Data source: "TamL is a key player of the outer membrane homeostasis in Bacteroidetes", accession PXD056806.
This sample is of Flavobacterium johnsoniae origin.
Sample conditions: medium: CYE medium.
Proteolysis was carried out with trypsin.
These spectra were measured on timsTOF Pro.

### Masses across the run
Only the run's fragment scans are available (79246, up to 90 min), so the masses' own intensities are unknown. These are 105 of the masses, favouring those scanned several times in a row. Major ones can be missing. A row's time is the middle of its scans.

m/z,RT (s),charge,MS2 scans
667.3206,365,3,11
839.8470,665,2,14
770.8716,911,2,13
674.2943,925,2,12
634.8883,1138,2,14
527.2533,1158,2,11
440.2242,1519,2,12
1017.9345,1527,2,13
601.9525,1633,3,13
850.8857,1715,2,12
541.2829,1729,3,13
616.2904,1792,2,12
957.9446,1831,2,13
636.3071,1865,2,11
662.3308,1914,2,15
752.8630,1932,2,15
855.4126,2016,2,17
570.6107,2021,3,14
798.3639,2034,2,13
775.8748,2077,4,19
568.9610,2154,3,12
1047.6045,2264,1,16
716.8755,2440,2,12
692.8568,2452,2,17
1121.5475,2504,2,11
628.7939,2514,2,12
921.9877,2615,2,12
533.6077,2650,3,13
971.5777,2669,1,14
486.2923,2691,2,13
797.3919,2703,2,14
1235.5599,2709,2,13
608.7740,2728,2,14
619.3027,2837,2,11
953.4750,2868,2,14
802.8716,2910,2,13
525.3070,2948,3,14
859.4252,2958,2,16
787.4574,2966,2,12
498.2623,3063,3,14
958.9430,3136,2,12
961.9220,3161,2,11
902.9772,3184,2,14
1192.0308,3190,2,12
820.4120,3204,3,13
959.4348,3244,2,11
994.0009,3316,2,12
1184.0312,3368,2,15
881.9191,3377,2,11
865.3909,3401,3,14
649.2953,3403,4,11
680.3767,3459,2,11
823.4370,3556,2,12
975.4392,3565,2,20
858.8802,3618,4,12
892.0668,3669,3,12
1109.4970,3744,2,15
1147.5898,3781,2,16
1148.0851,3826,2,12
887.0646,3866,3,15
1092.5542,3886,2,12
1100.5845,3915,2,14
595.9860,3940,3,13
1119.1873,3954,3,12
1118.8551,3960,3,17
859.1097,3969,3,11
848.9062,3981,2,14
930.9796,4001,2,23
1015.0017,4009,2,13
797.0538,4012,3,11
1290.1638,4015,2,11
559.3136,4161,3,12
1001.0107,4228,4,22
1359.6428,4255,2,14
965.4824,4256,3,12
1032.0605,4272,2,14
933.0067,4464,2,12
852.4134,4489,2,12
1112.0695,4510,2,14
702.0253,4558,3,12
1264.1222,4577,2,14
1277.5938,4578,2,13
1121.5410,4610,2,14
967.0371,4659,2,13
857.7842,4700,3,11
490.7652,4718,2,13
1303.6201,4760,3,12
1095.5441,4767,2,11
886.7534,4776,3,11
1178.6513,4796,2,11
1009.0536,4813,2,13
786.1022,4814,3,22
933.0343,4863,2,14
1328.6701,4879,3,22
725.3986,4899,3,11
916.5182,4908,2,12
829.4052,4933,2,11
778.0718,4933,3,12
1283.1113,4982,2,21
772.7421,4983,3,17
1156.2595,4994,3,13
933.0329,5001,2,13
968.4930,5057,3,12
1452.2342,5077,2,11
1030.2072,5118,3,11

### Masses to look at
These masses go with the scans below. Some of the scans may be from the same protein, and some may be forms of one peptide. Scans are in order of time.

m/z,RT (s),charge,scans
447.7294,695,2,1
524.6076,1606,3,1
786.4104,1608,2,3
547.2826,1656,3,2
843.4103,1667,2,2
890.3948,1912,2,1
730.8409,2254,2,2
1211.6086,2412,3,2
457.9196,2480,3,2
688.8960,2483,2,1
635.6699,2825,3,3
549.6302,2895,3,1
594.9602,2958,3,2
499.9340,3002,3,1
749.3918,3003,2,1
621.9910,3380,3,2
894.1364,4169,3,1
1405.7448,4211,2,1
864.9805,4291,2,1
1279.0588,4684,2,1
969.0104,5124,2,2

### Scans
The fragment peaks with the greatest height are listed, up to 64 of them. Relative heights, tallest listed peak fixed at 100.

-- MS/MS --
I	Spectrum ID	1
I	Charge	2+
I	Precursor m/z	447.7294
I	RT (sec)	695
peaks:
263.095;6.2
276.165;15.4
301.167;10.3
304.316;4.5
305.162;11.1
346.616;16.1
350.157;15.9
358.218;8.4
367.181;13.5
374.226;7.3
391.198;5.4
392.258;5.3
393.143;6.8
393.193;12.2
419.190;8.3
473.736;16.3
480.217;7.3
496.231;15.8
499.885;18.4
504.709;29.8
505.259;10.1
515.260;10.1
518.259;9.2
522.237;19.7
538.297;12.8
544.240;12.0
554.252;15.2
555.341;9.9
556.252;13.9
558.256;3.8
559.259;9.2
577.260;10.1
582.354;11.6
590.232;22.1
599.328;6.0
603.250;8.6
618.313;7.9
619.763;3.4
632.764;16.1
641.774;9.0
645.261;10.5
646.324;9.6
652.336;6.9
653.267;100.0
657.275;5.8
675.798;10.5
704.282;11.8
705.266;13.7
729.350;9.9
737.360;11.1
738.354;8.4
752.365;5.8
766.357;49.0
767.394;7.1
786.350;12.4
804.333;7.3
Ions assigned:
- y2 +TR, 276.165
- y3 +D, 391.198
- y4 +M, 522.237
- y5 +M, 653.267
- y6 +I, 766.357
Putative peptide: KIMMDTR, near certain

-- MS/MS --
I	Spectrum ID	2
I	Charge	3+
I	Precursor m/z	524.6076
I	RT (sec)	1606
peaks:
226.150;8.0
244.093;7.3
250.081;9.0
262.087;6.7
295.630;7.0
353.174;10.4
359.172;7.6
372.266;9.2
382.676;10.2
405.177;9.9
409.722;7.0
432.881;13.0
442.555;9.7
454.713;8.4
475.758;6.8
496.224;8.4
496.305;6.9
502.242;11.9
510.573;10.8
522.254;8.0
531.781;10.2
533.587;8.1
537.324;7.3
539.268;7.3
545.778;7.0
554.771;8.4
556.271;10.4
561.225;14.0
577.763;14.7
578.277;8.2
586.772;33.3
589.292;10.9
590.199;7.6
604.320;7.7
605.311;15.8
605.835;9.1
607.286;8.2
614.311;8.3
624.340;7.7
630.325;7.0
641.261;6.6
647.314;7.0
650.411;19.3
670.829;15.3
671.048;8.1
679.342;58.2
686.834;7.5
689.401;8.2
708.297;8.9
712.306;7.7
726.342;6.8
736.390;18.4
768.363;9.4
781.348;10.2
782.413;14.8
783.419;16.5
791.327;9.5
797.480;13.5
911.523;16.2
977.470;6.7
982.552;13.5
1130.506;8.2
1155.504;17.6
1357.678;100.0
Ions assigned:
- y4, 537.324
- y5 +I, 650.411
- y6 +F, 797.480
- y7 +N, 911.523
- y8 +A, 982.552
- y11 +TC[+57.0215]N, 1357.678
- y11^2+, 679.342
- y11-17^2+, 670.829
Putative peptide: TITC[+57.0215]NANFIRPHK, near certain

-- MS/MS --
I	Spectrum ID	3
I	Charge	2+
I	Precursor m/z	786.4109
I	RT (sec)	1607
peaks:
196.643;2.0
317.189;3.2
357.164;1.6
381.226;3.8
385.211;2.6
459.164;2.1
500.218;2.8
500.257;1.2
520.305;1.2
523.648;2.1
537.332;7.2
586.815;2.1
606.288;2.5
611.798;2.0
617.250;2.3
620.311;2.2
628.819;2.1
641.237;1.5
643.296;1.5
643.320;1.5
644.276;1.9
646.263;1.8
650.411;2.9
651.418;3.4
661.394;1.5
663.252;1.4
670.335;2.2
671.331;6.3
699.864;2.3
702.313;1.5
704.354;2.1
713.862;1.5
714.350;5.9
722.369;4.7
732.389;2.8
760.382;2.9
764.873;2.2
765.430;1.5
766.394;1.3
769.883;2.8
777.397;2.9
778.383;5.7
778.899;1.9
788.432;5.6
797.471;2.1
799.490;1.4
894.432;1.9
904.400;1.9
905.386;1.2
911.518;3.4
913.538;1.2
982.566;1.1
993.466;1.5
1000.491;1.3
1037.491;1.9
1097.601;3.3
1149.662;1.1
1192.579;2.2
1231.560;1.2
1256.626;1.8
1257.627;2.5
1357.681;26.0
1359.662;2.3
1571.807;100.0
Same neutral mass as scan 2, in a different charge state and at about the same time. Recurring here: scan 2's y4, y5, y6, y7, y8 and y11.
Ions assigned:
- y3 +PHK, 381.226
- y4 +R, 537.332
- y5 +I, 650.411
- y6 +F, 797.471
- y7 +N, 911.518
- y8 +A, 982.566
- y10 +C[+57.0215]N, 1256.626
- y10^2+, 628.819
- y11 +T, 1357.681
- y4-17, 520.305
- y10-17^2+, 620.311
- y11-18^2+, 670.335
- b6-18, 643.296
- b6-17, 644.276
- b8-18, 904.400
- b8-17, 905.386
- b12-18^2+, 704.354
- precursor-18^2+, 777.397
- precursor, 1571.807
- y10 13C, 1257.627
Putative peptide: TITC[+57.0215]NANFIRPHK, near certain

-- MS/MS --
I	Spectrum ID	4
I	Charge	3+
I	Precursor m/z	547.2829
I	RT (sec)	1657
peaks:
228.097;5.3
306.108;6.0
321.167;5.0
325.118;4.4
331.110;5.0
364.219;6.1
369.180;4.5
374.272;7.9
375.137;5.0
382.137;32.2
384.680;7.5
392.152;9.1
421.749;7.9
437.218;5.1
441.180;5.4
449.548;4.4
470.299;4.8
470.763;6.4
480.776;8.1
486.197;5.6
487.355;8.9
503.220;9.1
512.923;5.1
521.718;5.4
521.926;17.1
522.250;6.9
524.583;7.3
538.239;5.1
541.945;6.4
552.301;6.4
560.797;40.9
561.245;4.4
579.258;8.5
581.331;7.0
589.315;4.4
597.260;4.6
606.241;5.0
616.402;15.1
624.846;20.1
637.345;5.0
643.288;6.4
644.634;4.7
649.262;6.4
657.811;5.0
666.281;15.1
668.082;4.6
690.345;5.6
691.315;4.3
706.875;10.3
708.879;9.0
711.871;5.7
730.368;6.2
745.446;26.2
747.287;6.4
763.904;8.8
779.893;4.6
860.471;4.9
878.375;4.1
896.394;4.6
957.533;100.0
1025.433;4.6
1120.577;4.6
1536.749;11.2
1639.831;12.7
Ions assigned:
- y3 +KVK, 374.272
- y4 +L, 487.355
- y5 +E, 616.402
- y6 +E, 745.446
- y7 +D, 860.471
- y8 +P, 957.533
- y9 +Y, 1120.577
- y9^2+, 560.797
- y10^2+ +K, 624.846
- b3 +NNY, 392.152
- y6-18^2+, 364.219
- b3-17, 375.137
- b4-17, 503.220
- b5-17, 666.281
- b7-17, 878.375
- precursor, 1639.831
- int. ELKV, 470.299
Putative peptide: NNYKYPDEELKVK, near certain

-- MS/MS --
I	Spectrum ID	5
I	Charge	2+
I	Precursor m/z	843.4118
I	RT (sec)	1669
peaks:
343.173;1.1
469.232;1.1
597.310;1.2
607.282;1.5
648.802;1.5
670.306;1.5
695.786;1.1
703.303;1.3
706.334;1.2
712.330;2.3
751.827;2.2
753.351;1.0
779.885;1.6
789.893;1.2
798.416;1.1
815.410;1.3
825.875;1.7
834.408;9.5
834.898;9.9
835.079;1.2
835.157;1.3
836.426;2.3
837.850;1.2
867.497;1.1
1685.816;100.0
Ions assigned: -
Putative peptide: none found

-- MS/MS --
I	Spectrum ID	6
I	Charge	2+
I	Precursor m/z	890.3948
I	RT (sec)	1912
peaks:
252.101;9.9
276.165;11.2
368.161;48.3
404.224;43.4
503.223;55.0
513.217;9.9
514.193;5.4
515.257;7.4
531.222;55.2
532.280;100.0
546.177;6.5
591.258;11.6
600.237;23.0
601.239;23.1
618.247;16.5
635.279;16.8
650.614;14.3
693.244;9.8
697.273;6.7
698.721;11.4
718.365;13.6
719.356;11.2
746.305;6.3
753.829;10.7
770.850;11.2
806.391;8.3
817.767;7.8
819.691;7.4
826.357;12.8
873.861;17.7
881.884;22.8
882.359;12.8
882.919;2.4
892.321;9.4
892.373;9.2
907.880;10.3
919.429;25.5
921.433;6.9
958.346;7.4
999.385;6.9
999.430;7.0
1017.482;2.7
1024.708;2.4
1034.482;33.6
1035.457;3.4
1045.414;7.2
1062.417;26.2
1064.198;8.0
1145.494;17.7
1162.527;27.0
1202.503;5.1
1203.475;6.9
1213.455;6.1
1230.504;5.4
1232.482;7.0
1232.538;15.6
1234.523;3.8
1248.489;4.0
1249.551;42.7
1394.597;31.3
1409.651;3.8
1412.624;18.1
Ions assigned:
- y2 +TR, 276.165
- y3 +Q, 404.224
- y4 +Q, 532.280
- y5 +W, 718.365
- y7 +NS, 919.429
- y8 +D, 1034.482
- y9 +Q, 1162.527
- y10 +S, 1249.551
- y11 +Y, 1412.624
- y12^2+ +Q, 770.850
- b3 +[-17.0265]-QQQ, 368.161
- b4 +Y, 531.222
- b5 +S, 618.247
- b6 +Q, 746.305
- b9 +DNS, 1062.417
- b10 +W, 1248.489
- y4-17, 515.257
- y9-17, 1145.494
- y10-17, 1232.538
- y11-18, 1394.597
- y13-17^2+, 826.357
- b4-18, 513.217
- b4-17, 514.193
- b5-18, 600.237
- b8-17, 958.346
- b10-18, 1230.504
- a4, 503.223
- precursor-17^2+, 881.884
Putative peptide: [-17.0265]-QQQYSQDNSWQQTR, very likely

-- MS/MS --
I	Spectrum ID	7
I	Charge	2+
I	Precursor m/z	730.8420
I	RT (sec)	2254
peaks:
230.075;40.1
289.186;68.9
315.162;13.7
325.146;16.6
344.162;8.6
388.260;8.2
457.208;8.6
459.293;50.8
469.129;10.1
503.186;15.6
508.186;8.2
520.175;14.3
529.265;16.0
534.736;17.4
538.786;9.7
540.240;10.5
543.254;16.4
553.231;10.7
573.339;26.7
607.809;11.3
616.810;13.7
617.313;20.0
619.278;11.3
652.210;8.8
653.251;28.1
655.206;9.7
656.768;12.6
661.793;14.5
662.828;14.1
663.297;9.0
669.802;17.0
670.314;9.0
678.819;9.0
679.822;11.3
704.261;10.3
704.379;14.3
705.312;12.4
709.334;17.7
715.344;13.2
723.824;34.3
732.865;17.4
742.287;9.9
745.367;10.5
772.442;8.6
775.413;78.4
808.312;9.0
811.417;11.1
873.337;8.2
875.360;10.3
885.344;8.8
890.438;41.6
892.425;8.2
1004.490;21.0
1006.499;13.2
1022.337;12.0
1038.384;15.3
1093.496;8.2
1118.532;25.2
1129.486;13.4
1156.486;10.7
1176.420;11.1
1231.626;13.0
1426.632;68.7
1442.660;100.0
Ions assigned:
- y3 +AAK, 289.186
- y4 +V, 388.260
- y5 +A, 459.293
- y6 +N, 573.339
- y7 +M, 704.379
- y8 +A, 775.413
- y9 +D, 890.438
- y10 +N, 1004.490
- y11 +N, 1118.532
- y12 +L, 1231.626
- b2 +DN, 230.075
- b4 +LN, 457.208
- b3-18, 325.146
- b5-18, 553.231
- a3, 315.162
Putative peptide: DNLNNDAMNAVAAK, near certain

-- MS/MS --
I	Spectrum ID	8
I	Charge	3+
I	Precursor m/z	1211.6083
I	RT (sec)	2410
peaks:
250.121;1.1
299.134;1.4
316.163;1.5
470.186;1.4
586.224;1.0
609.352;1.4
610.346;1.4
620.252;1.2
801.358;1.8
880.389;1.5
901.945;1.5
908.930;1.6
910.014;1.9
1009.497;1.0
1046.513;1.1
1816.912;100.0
Ions assigned:
- y17^2+, 908.930
- b17, 1816.912
Putative peptide: C[+57.0215]NAVGPGYIETALLKDNLNNDAM[+15.9949]NAVAAKAPMNR, long shot or C[+57.0215]NAVGPGYIETALLKDNLNNDAMNAVAAKAPM[+15.9949]NR, long shot

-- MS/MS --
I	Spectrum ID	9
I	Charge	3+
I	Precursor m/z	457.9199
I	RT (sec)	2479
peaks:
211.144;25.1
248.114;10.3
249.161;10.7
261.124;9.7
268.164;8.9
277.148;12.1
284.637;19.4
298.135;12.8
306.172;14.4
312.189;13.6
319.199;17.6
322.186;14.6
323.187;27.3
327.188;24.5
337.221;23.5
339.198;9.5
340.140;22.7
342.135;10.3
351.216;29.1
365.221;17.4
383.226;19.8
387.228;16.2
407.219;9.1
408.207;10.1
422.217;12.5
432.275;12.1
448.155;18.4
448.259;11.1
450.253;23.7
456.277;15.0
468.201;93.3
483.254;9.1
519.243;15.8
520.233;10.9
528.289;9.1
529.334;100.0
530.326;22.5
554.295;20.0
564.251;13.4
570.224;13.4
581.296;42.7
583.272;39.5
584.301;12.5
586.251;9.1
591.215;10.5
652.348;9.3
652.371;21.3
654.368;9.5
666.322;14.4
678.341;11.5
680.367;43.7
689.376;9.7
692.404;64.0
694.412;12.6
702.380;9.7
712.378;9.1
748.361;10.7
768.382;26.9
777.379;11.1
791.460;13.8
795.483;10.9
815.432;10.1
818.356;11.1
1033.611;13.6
Ions assigned:
- y3 +TAK, 319.199
- y4 +I, 432.275
- y5 +P, 529.334
- y6 +Y, 692.404
- y7 +V, 791.460
- b3 +AMH, 340.140
- b4 +Q, 468.201
- b5 +I, 581.296
- b6 +V, 680.367
- b7^2+ +Y, 422.217
- y7-18^2+, 387.228
- b5-17, 564.251
Putative peptide: AMHQIVYPITAK, near certain

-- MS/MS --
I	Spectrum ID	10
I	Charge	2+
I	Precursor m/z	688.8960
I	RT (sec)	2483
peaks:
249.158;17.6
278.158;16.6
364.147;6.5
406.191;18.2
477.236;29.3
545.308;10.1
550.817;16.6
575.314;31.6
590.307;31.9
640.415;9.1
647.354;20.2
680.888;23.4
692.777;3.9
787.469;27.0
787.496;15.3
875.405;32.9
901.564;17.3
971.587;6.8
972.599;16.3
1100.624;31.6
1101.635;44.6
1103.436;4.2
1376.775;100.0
Ions assigned:
- y5, 575.314
- y7 +VI, 787.469
- y9 +AI, 971.587
- y10 +E, 1100.624
- y10^2+, 550.817
- b3 +IYE, 406.191
- b4 +A, 477.236
- b5 +I, 590.307
- a2, 249.158
- precursor, 1376.775
- int. YEA, 364.147
Putative peptide: IYEAIVIADKNK, very likely

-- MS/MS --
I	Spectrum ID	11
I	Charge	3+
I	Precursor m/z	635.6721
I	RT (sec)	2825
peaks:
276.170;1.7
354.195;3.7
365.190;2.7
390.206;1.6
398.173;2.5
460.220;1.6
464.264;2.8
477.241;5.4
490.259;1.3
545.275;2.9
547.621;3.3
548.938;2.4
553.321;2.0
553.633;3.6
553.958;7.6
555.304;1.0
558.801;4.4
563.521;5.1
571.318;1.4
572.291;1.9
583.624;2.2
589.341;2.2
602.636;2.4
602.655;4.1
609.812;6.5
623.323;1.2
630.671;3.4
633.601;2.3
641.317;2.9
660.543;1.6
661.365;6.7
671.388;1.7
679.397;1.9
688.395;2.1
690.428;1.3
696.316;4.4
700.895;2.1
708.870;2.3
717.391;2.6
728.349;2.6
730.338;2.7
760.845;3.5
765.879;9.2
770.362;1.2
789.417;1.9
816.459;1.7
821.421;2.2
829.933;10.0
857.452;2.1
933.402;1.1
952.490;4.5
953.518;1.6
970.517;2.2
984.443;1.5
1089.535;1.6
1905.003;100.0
Ions assigned:
- y4, 390.206
- y5 +S, 477.241
- y7 +AL, 661.365
- y8 +Q, 789.417
- y9 +Y, 952.490
- y10 +H, 1089.535
- y10^2+, 545.275
- y14^2+, 765.879
- y15^2+ +K, 829.933
- b4, 490.259
- b5 +V, 589.341
- b6 +V, 688.395
- b7 +Q, 816.459
- b8 +H, 953.518
- b9^2+ +Y, 558.801
- y5-17, 460.220
- y15-17^2+, 821.421
- b5-18, 571.318
- b6-17, 671.388
- precursor, 1905.003
- int. VQH, 365.190
- int. VVQH, 464.264
Putative peptide: VFKDVVQHYQALSSAGR, near certain

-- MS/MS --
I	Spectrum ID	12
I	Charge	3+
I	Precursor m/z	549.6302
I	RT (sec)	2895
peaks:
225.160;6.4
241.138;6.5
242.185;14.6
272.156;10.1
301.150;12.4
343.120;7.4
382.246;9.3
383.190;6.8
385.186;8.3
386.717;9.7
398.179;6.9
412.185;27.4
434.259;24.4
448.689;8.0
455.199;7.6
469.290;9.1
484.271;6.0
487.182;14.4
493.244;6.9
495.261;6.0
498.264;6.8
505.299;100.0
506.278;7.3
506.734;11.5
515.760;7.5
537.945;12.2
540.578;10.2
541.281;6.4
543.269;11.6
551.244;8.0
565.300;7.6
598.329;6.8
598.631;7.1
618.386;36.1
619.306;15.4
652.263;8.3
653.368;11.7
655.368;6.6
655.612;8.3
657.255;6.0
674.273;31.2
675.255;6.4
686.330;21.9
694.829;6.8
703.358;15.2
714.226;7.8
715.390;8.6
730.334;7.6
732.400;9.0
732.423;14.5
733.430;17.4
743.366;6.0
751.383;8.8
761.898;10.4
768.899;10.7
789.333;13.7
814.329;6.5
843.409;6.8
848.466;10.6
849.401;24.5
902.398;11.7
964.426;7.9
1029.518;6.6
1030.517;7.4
Ions assigned:
- y4, 434.259
- y5 +A, 505.299
- y6 +L, 618.386
- y7 +N, 732.423
- y13^2+, 703.358
- b2 +LK, 242.185
- b6, 653.368
- b9 +FDN, 1029.518
- y7-17, 715.390
- y13-17^2+, 694.829
- b2-17, 225.160
- b9-17^2+, 506.734
- int. PEGQ, 412.185
- b9 13C, 1030.517
Putative peptide: LKPEGQFDNLASVTK, very likely

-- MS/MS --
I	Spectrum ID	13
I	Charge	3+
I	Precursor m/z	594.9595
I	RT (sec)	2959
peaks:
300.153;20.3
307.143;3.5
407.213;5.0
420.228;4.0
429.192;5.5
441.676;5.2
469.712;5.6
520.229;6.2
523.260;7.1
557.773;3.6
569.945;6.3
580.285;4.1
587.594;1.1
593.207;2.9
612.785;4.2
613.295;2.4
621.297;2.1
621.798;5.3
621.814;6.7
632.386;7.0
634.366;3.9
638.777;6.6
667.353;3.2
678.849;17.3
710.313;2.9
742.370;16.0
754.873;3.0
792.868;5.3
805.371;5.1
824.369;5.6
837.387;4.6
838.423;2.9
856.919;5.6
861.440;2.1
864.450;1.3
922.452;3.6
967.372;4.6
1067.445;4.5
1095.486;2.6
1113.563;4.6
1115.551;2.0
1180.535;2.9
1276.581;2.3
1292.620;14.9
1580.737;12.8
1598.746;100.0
Ions assigned:
- y2 +C[+57.0215]K, 307.143
- y3 +I, 420.228
- y5 +VL, 632.386
- y7 +ND, 861.440
- y10^2+ +QDH, 621.297
- y12^2+ +EI, 742.370
- y13 +D, 1598.746
- b3 +ALD, 300.153
- b4 +E, 429.192
- y10-17^2+, 612.785
- y13-18, 1580.737
Putative peptide: ALDEIQDHNDVLIC[+57.0215]K, near certain

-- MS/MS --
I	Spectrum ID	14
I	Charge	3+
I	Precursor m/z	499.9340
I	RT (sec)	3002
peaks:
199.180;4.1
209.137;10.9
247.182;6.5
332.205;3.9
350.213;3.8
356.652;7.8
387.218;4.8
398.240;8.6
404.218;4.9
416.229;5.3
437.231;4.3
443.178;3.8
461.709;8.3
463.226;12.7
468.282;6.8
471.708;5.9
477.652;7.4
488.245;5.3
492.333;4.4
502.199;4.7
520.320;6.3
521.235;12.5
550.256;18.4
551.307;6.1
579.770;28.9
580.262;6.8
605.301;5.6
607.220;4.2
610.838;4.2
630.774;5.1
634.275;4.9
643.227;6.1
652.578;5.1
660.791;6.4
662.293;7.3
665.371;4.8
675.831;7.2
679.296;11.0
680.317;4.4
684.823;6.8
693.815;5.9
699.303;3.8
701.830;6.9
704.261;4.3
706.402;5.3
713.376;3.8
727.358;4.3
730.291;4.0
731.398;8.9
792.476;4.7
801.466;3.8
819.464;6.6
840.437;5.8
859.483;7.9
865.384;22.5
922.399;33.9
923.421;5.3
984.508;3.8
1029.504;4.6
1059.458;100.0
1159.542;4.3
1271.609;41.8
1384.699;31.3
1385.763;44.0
Ions assigned:
- y4, 463.226
- y5 +S, 550.256
- y6 +E, 679.296
- y7 +W, 865.384
- y8 +G, 922.399
- y8^2+, 461.709
- y9 +H, 1059.458
- y10^2+ +V, 579.770
- y11 +L, 1271.609
- y12 +L, 1384.699
- y9-18^2+, 521.235
- b7-18, 801.466
- a2, 199.180
Putative peptide: ILLVHGWESNSSR, near certain
Further peaks fit a co-eluting peptide: IGNLLEKEDQIVK, 3+, precursor 500.29. Ions: b4 398.240, y6 731.398, y7 859.483, y12 1385.763

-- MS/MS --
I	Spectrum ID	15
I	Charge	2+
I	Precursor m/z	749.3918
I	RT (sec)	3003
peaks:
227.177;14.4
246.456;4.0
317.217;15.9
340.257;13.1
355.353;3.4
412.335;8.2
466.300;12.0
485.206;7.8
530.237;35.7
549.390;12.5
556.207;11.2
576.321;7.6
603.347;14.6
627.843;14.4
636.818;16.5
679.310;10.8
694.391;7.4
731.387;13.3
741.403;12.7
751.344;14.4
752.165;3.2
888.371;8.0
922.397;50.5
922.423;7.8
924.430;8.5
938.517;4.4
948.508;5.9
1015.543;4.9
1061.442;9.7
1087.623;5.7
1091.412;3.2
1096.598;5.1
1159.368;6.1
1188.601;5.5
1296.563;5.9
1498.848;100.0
Ions assigned:
- y6, 679.310
- y8 +GW, 922.397
- y9^2+ +H, 530.237
- b2 +IL, 227.177
- b3 +L, 340.257
Putative peptide: ILLVHGWESNSSR, very likely

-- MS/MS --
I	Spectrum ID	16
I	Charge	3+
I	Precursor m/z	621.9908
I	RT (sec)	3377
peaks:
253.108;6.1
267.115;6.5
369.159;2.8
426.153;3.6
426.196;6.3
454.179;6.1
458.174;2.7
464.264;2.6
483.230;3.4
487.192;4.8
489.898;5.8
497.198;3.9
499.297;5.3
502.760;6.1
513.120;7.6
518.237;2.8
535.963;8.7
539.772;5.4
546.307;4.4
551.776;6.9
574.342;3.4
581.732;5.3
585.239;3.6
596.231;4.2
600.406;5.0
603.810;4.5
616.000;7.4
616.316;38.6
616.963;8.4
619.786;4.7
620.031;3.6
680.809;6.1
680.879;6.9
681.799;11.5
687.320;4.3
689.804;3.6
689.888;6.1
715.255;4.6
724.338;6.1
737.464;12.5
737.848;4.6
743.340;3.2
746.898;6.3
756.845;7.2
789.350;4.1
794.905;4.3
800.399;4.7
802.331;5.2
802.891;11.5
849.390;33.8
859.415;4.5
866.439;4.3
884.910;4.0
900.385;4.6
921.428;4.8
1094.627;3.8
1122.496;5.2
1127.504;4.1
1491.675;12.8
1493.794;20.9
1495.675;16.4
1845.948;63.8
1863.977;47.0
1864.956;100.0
Ions assigned:
- y5, 600.406
- y6 +H, 737.464
- y12^2+, 746.898
- y13^3+ +I, 535.963
- b7, 900.385
- b9 +QV, 1127.504
- b11^2+ +HN, 689.804
- b12 +I, 1491.675
- b13^2+ +I, 802.891
- b14^2+ +I, 859.415
- y11-17^2+, 680.879
- b11-18^2+, 680.809
- precursor-18^3+, 616.000
- precursor-17^3+, 616.316
Putative peptide: EEIDHFEQVHNIIIK, near certain

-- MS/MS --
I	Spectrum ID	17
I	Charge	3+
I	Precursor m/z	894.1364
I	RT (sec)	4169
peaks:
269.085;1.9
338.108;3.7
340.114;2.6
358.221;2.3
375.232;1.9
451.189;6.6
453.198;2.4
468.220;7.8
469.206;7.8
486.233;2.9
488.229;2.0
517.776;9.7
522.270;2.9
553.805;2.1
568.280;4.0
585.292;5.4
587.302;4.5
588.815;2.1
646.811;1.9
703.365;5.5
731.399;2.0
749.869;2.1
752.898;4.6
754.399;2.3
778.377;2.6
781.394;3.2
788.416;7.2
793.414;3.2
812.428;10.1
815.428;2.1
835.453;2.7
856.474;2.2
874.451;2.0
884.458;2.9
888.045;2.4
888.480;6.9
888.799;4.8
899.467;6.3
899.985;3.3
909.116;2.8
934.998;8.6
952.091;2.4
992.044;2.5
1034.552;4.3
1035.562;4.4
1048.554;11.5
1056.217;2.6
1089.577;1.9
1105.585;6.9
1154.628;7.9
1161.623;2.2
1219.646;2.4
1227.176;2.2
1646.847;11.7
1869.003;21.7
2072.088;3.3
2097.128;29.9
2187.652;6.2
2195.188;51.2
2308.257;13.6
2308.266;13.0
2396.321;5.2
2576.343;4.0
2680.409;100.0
Ions assigned:
- y10, 1034.552
- y10^2+, 517.776
- y11 +A, 1105.585
- y12^2+ +A, 588.815
- y18^2+, 899.467
- y19 +A, 1869.003
- y19^2+, 934.998
- y21^2+ +NI, 1048.554
- y22 +V, 2195.188
- y23 +I, 2308.266
- y23^2+, 1154.628
- b6, 486.233
- b7 +V, 585.292
- b9 +NI, 812.428
- b15^2+, 703.365
- b16^2+ +V, 752.898
- b17^2+ +A, 788.416
- b18 +A, 1646.847
- y22-17^2+, 1089.577
- b4-17, 269.085
- b6-18, 468.220
- b6-17, 469.206
- b7-17, 568.280
- b18-17^2+, 815.428
- precursor-17^3+, 888.480
- precursor, 2680.409
- y10 13C, 1035.562
Putative peptide: NGGGSIVNIASIHGQVAAPLSPAYTASK, very likely

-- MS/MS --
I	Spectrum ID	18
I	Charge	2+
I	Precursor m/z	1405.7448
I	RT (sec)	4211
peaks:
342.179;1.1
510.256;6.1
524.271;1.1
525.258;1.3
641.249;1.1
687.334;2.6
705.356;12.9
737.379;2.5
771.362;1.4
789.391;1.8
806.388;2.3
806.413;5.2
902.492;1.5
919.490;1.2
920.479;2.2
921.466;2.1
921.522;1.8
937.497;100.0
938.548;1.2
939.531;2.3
Ions assigned: -
Putative peptide: unidentified

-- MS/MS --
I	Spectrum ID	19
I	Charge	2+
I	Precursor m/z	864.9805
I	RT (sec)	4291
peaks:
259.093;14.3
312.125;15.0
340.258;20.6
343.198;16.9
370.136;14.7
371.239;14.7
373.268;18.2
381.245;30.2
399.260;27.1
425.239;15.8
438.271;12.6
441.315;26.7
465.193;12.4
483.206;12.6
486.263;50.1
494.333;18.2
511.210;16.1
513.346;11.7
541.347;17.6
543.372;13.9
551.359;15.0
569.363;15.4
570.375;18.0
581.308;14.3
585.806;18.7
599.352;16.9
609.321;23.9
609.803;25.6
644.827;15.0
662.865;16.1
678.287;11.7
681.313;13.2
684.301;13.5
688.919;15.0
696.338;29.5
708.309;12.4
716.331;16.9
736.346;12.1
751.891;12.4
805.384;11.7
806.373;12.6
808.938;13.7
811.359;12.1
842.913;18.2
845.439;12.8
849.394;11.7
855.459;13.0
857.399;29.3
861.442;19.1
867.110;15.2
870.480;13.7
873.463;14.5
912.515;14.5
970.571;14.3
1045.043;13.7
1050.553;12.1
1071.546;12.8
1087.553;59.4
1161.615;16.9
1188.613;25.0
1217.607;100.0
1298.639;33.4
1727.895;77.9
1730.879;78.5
Ions assigned:
- y3 +PVR, 371.239
- y4 +D, 486.263
- y5 +I, 599.352
- y11, 1217.607
- y12^2+ +A, 644.827
- y14^2+ +IT, 751.891
- b3 +ILI, 340.258
- b6 +TAG, 569.363
- b5-18, 494.333
- b6-18, 551.359
- b9-18, 912.515
- int. ITAG, 343.198
- int. LITA, 399.260
- int. IDPV, 425.239
- int. TYEA, 465.193
Putative peptide: ILITAGPTYEAIDPVR, near certain

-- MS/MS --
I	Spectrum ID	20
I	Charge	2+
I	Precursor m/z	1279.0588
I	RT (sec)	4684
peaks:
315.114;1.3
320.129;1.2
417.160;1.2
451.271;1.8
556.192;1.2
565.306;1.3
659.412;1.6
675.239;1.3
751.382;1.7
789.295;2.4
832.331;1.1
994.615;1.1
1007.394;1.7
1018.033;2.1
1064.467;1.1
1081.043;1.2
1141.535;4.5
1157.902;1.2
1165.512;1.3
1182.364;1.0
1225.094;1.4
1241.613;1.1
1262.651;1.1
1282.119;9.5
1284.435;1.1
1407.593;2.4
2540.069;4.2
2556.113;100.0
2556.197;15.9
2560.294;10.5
Ions assigned:
- y3 +LYR, 451.271
- y4 +N, 565.306
- y5 +W, 751.382
- y9, 1141.535
- b4, 417.160
- b6 +EE, 675.239
- b7 +N, 789.295
- b9 +AF, 1007.394
Putative peptide: NNMGEENAFFYVSSSEWNLYR, very likely

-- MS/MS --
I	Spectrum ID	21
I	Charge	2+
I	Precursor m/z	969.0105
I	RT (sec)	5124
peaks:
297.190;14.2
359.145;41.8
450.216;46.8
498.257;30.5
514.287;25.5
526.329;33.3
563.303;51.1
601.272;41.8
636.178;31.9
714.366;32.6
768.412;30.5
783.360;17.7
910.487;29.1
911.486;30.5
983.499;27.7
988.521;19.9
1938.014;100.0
Ions assigned:
- y4, 450.216
- y5 +L, 563.303
- y8 +VTF, 910.487
- b7, 714.366
- y8 13C, 911.486
Putative peptide: LGTAEEIAELVTFLSSEK, very likely

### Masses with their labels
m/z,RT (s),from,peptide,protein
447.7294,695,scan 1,KIMMDTR,Fe-S oxidoreductase-like protein (A5FB45)
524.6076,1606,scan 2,TITC[+57.0215]NANFIRPHK,Phosphatidate phosphatase APP1 catalytic domain-containing protein (A5FIS0)
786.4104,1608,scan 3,TITC[+57.0215]NANFIRPHK,Phosphatidate phosphatase APP1 catalytic domain-containing protein (A5FIS0)
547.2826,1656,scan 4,NNYKYPDEELKVK,Hypothetical lipoprotein (A5FP15)
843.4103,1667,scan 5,unknown,-
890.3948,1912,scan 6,[-17.0265]-QQQYSQDNSWQQTR,DUF4834 domain-containing protein (A0A1M7BNP5)
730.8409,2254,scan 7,DNLNNDAMNAVAAK,Short-chain dehydrogenase/reductase SDR (A5FNW1)
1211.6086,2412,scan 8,C[+57.0215]NAVGPGYIETALLKDNLNNDAM[+15.9949]NAVAAKAPMNR (only a guess),"Short-chain dehydrogenase/reductase SDR (A5FNW1), if the peptide is right"
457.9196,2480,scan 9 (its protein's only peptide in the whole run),AMHQIVYPITAK,Membrane protein involved in the export of O-antigen and teichoic acid (A0A1M5NYG4) (rests on one peptide)
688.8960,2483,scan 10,IYEAIVIADKNK,Peptidase S8/S53 domain-containing protein (A5FFE9)
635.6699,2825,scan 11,VFKDVVQHYQALSSAGR,Phosphatidate phosphatase APP1 catalytic domain-containing protein (A5FIS0)
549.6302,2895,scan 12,LKPEGQFDNLASVTK,Fe-S oxidoreductase-like protein (A5FB45)
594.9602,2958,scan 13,ALDEIQDHNDVLIC[+57.0215]K,Peptidase S8/S53 domain-containing protein (A5FFE9)
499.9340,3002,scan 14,ILLVHGWESNSSR,Hydrolase or acyltransferase (Alpha/beta hydrolase superfamily)-like protein (A5FNF1)
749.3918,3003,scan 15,ILLVHGWESNSSR,Hydrolase or acyltransferase (Alpha/beta hydrolase superfamily)-like protein (A5FNF1)
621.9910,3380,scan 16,EEIDHFEQVHNIIIK,tRNA-(Ms[2]io[6]A)-hydroxylase (A0A1M5MIA4)
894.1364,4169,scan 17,NGGGSIVNIASIHGQVAAPLSPAYTASK,Short-chain dehydrogenase/reductase SDR (A5FNW1)
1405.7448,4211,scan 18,unknown,-
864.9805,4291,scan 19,ILITAGPTYEAIDPVR,coaBC
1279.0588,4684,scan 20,NNMGEENAFFYVSSSEWNLYR,Phosphatidate phosphatase APP1 catalytic domain-containing protein (A5FIS0)
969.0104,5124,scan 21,LGTAEEIAELVTFLSSEK,Short-chain dehydrogenase/reductase SDR (A5FNW1)

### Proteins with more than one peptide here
- Scans 1 and 12: 2 peptides of Fe-S oxidoreductase-like protein (Fjoh_4583, A5FB45). These scans cover residues 251-265 and 334-340 of its 443 residues.
- Scans 2, 3, 11 and 20: 3 peptides of Phosphatidate phosphatase APP1 catalytic domain-containing protein (Fjoh_1861, A5FIS0). These scans cover residues 103-115 and 153-190 of its 320 residues.
- Scans 7, 17 and 21: 3 peptides of Short-chain dehydrogenase/reductase SDR (Fjoh_0075, A5FNW1). These scans cover residues 133-160, 196-209 and 215-232 of its 250 residues. Scan 8 may belong here too.
- Scans 10 and 13: 2 peptides of Peptidase S8/S53 domain-containing protein (Fjoh_3058, A5FFE9). These scans cover residues 324-335 and 381-395 of its 790 residues.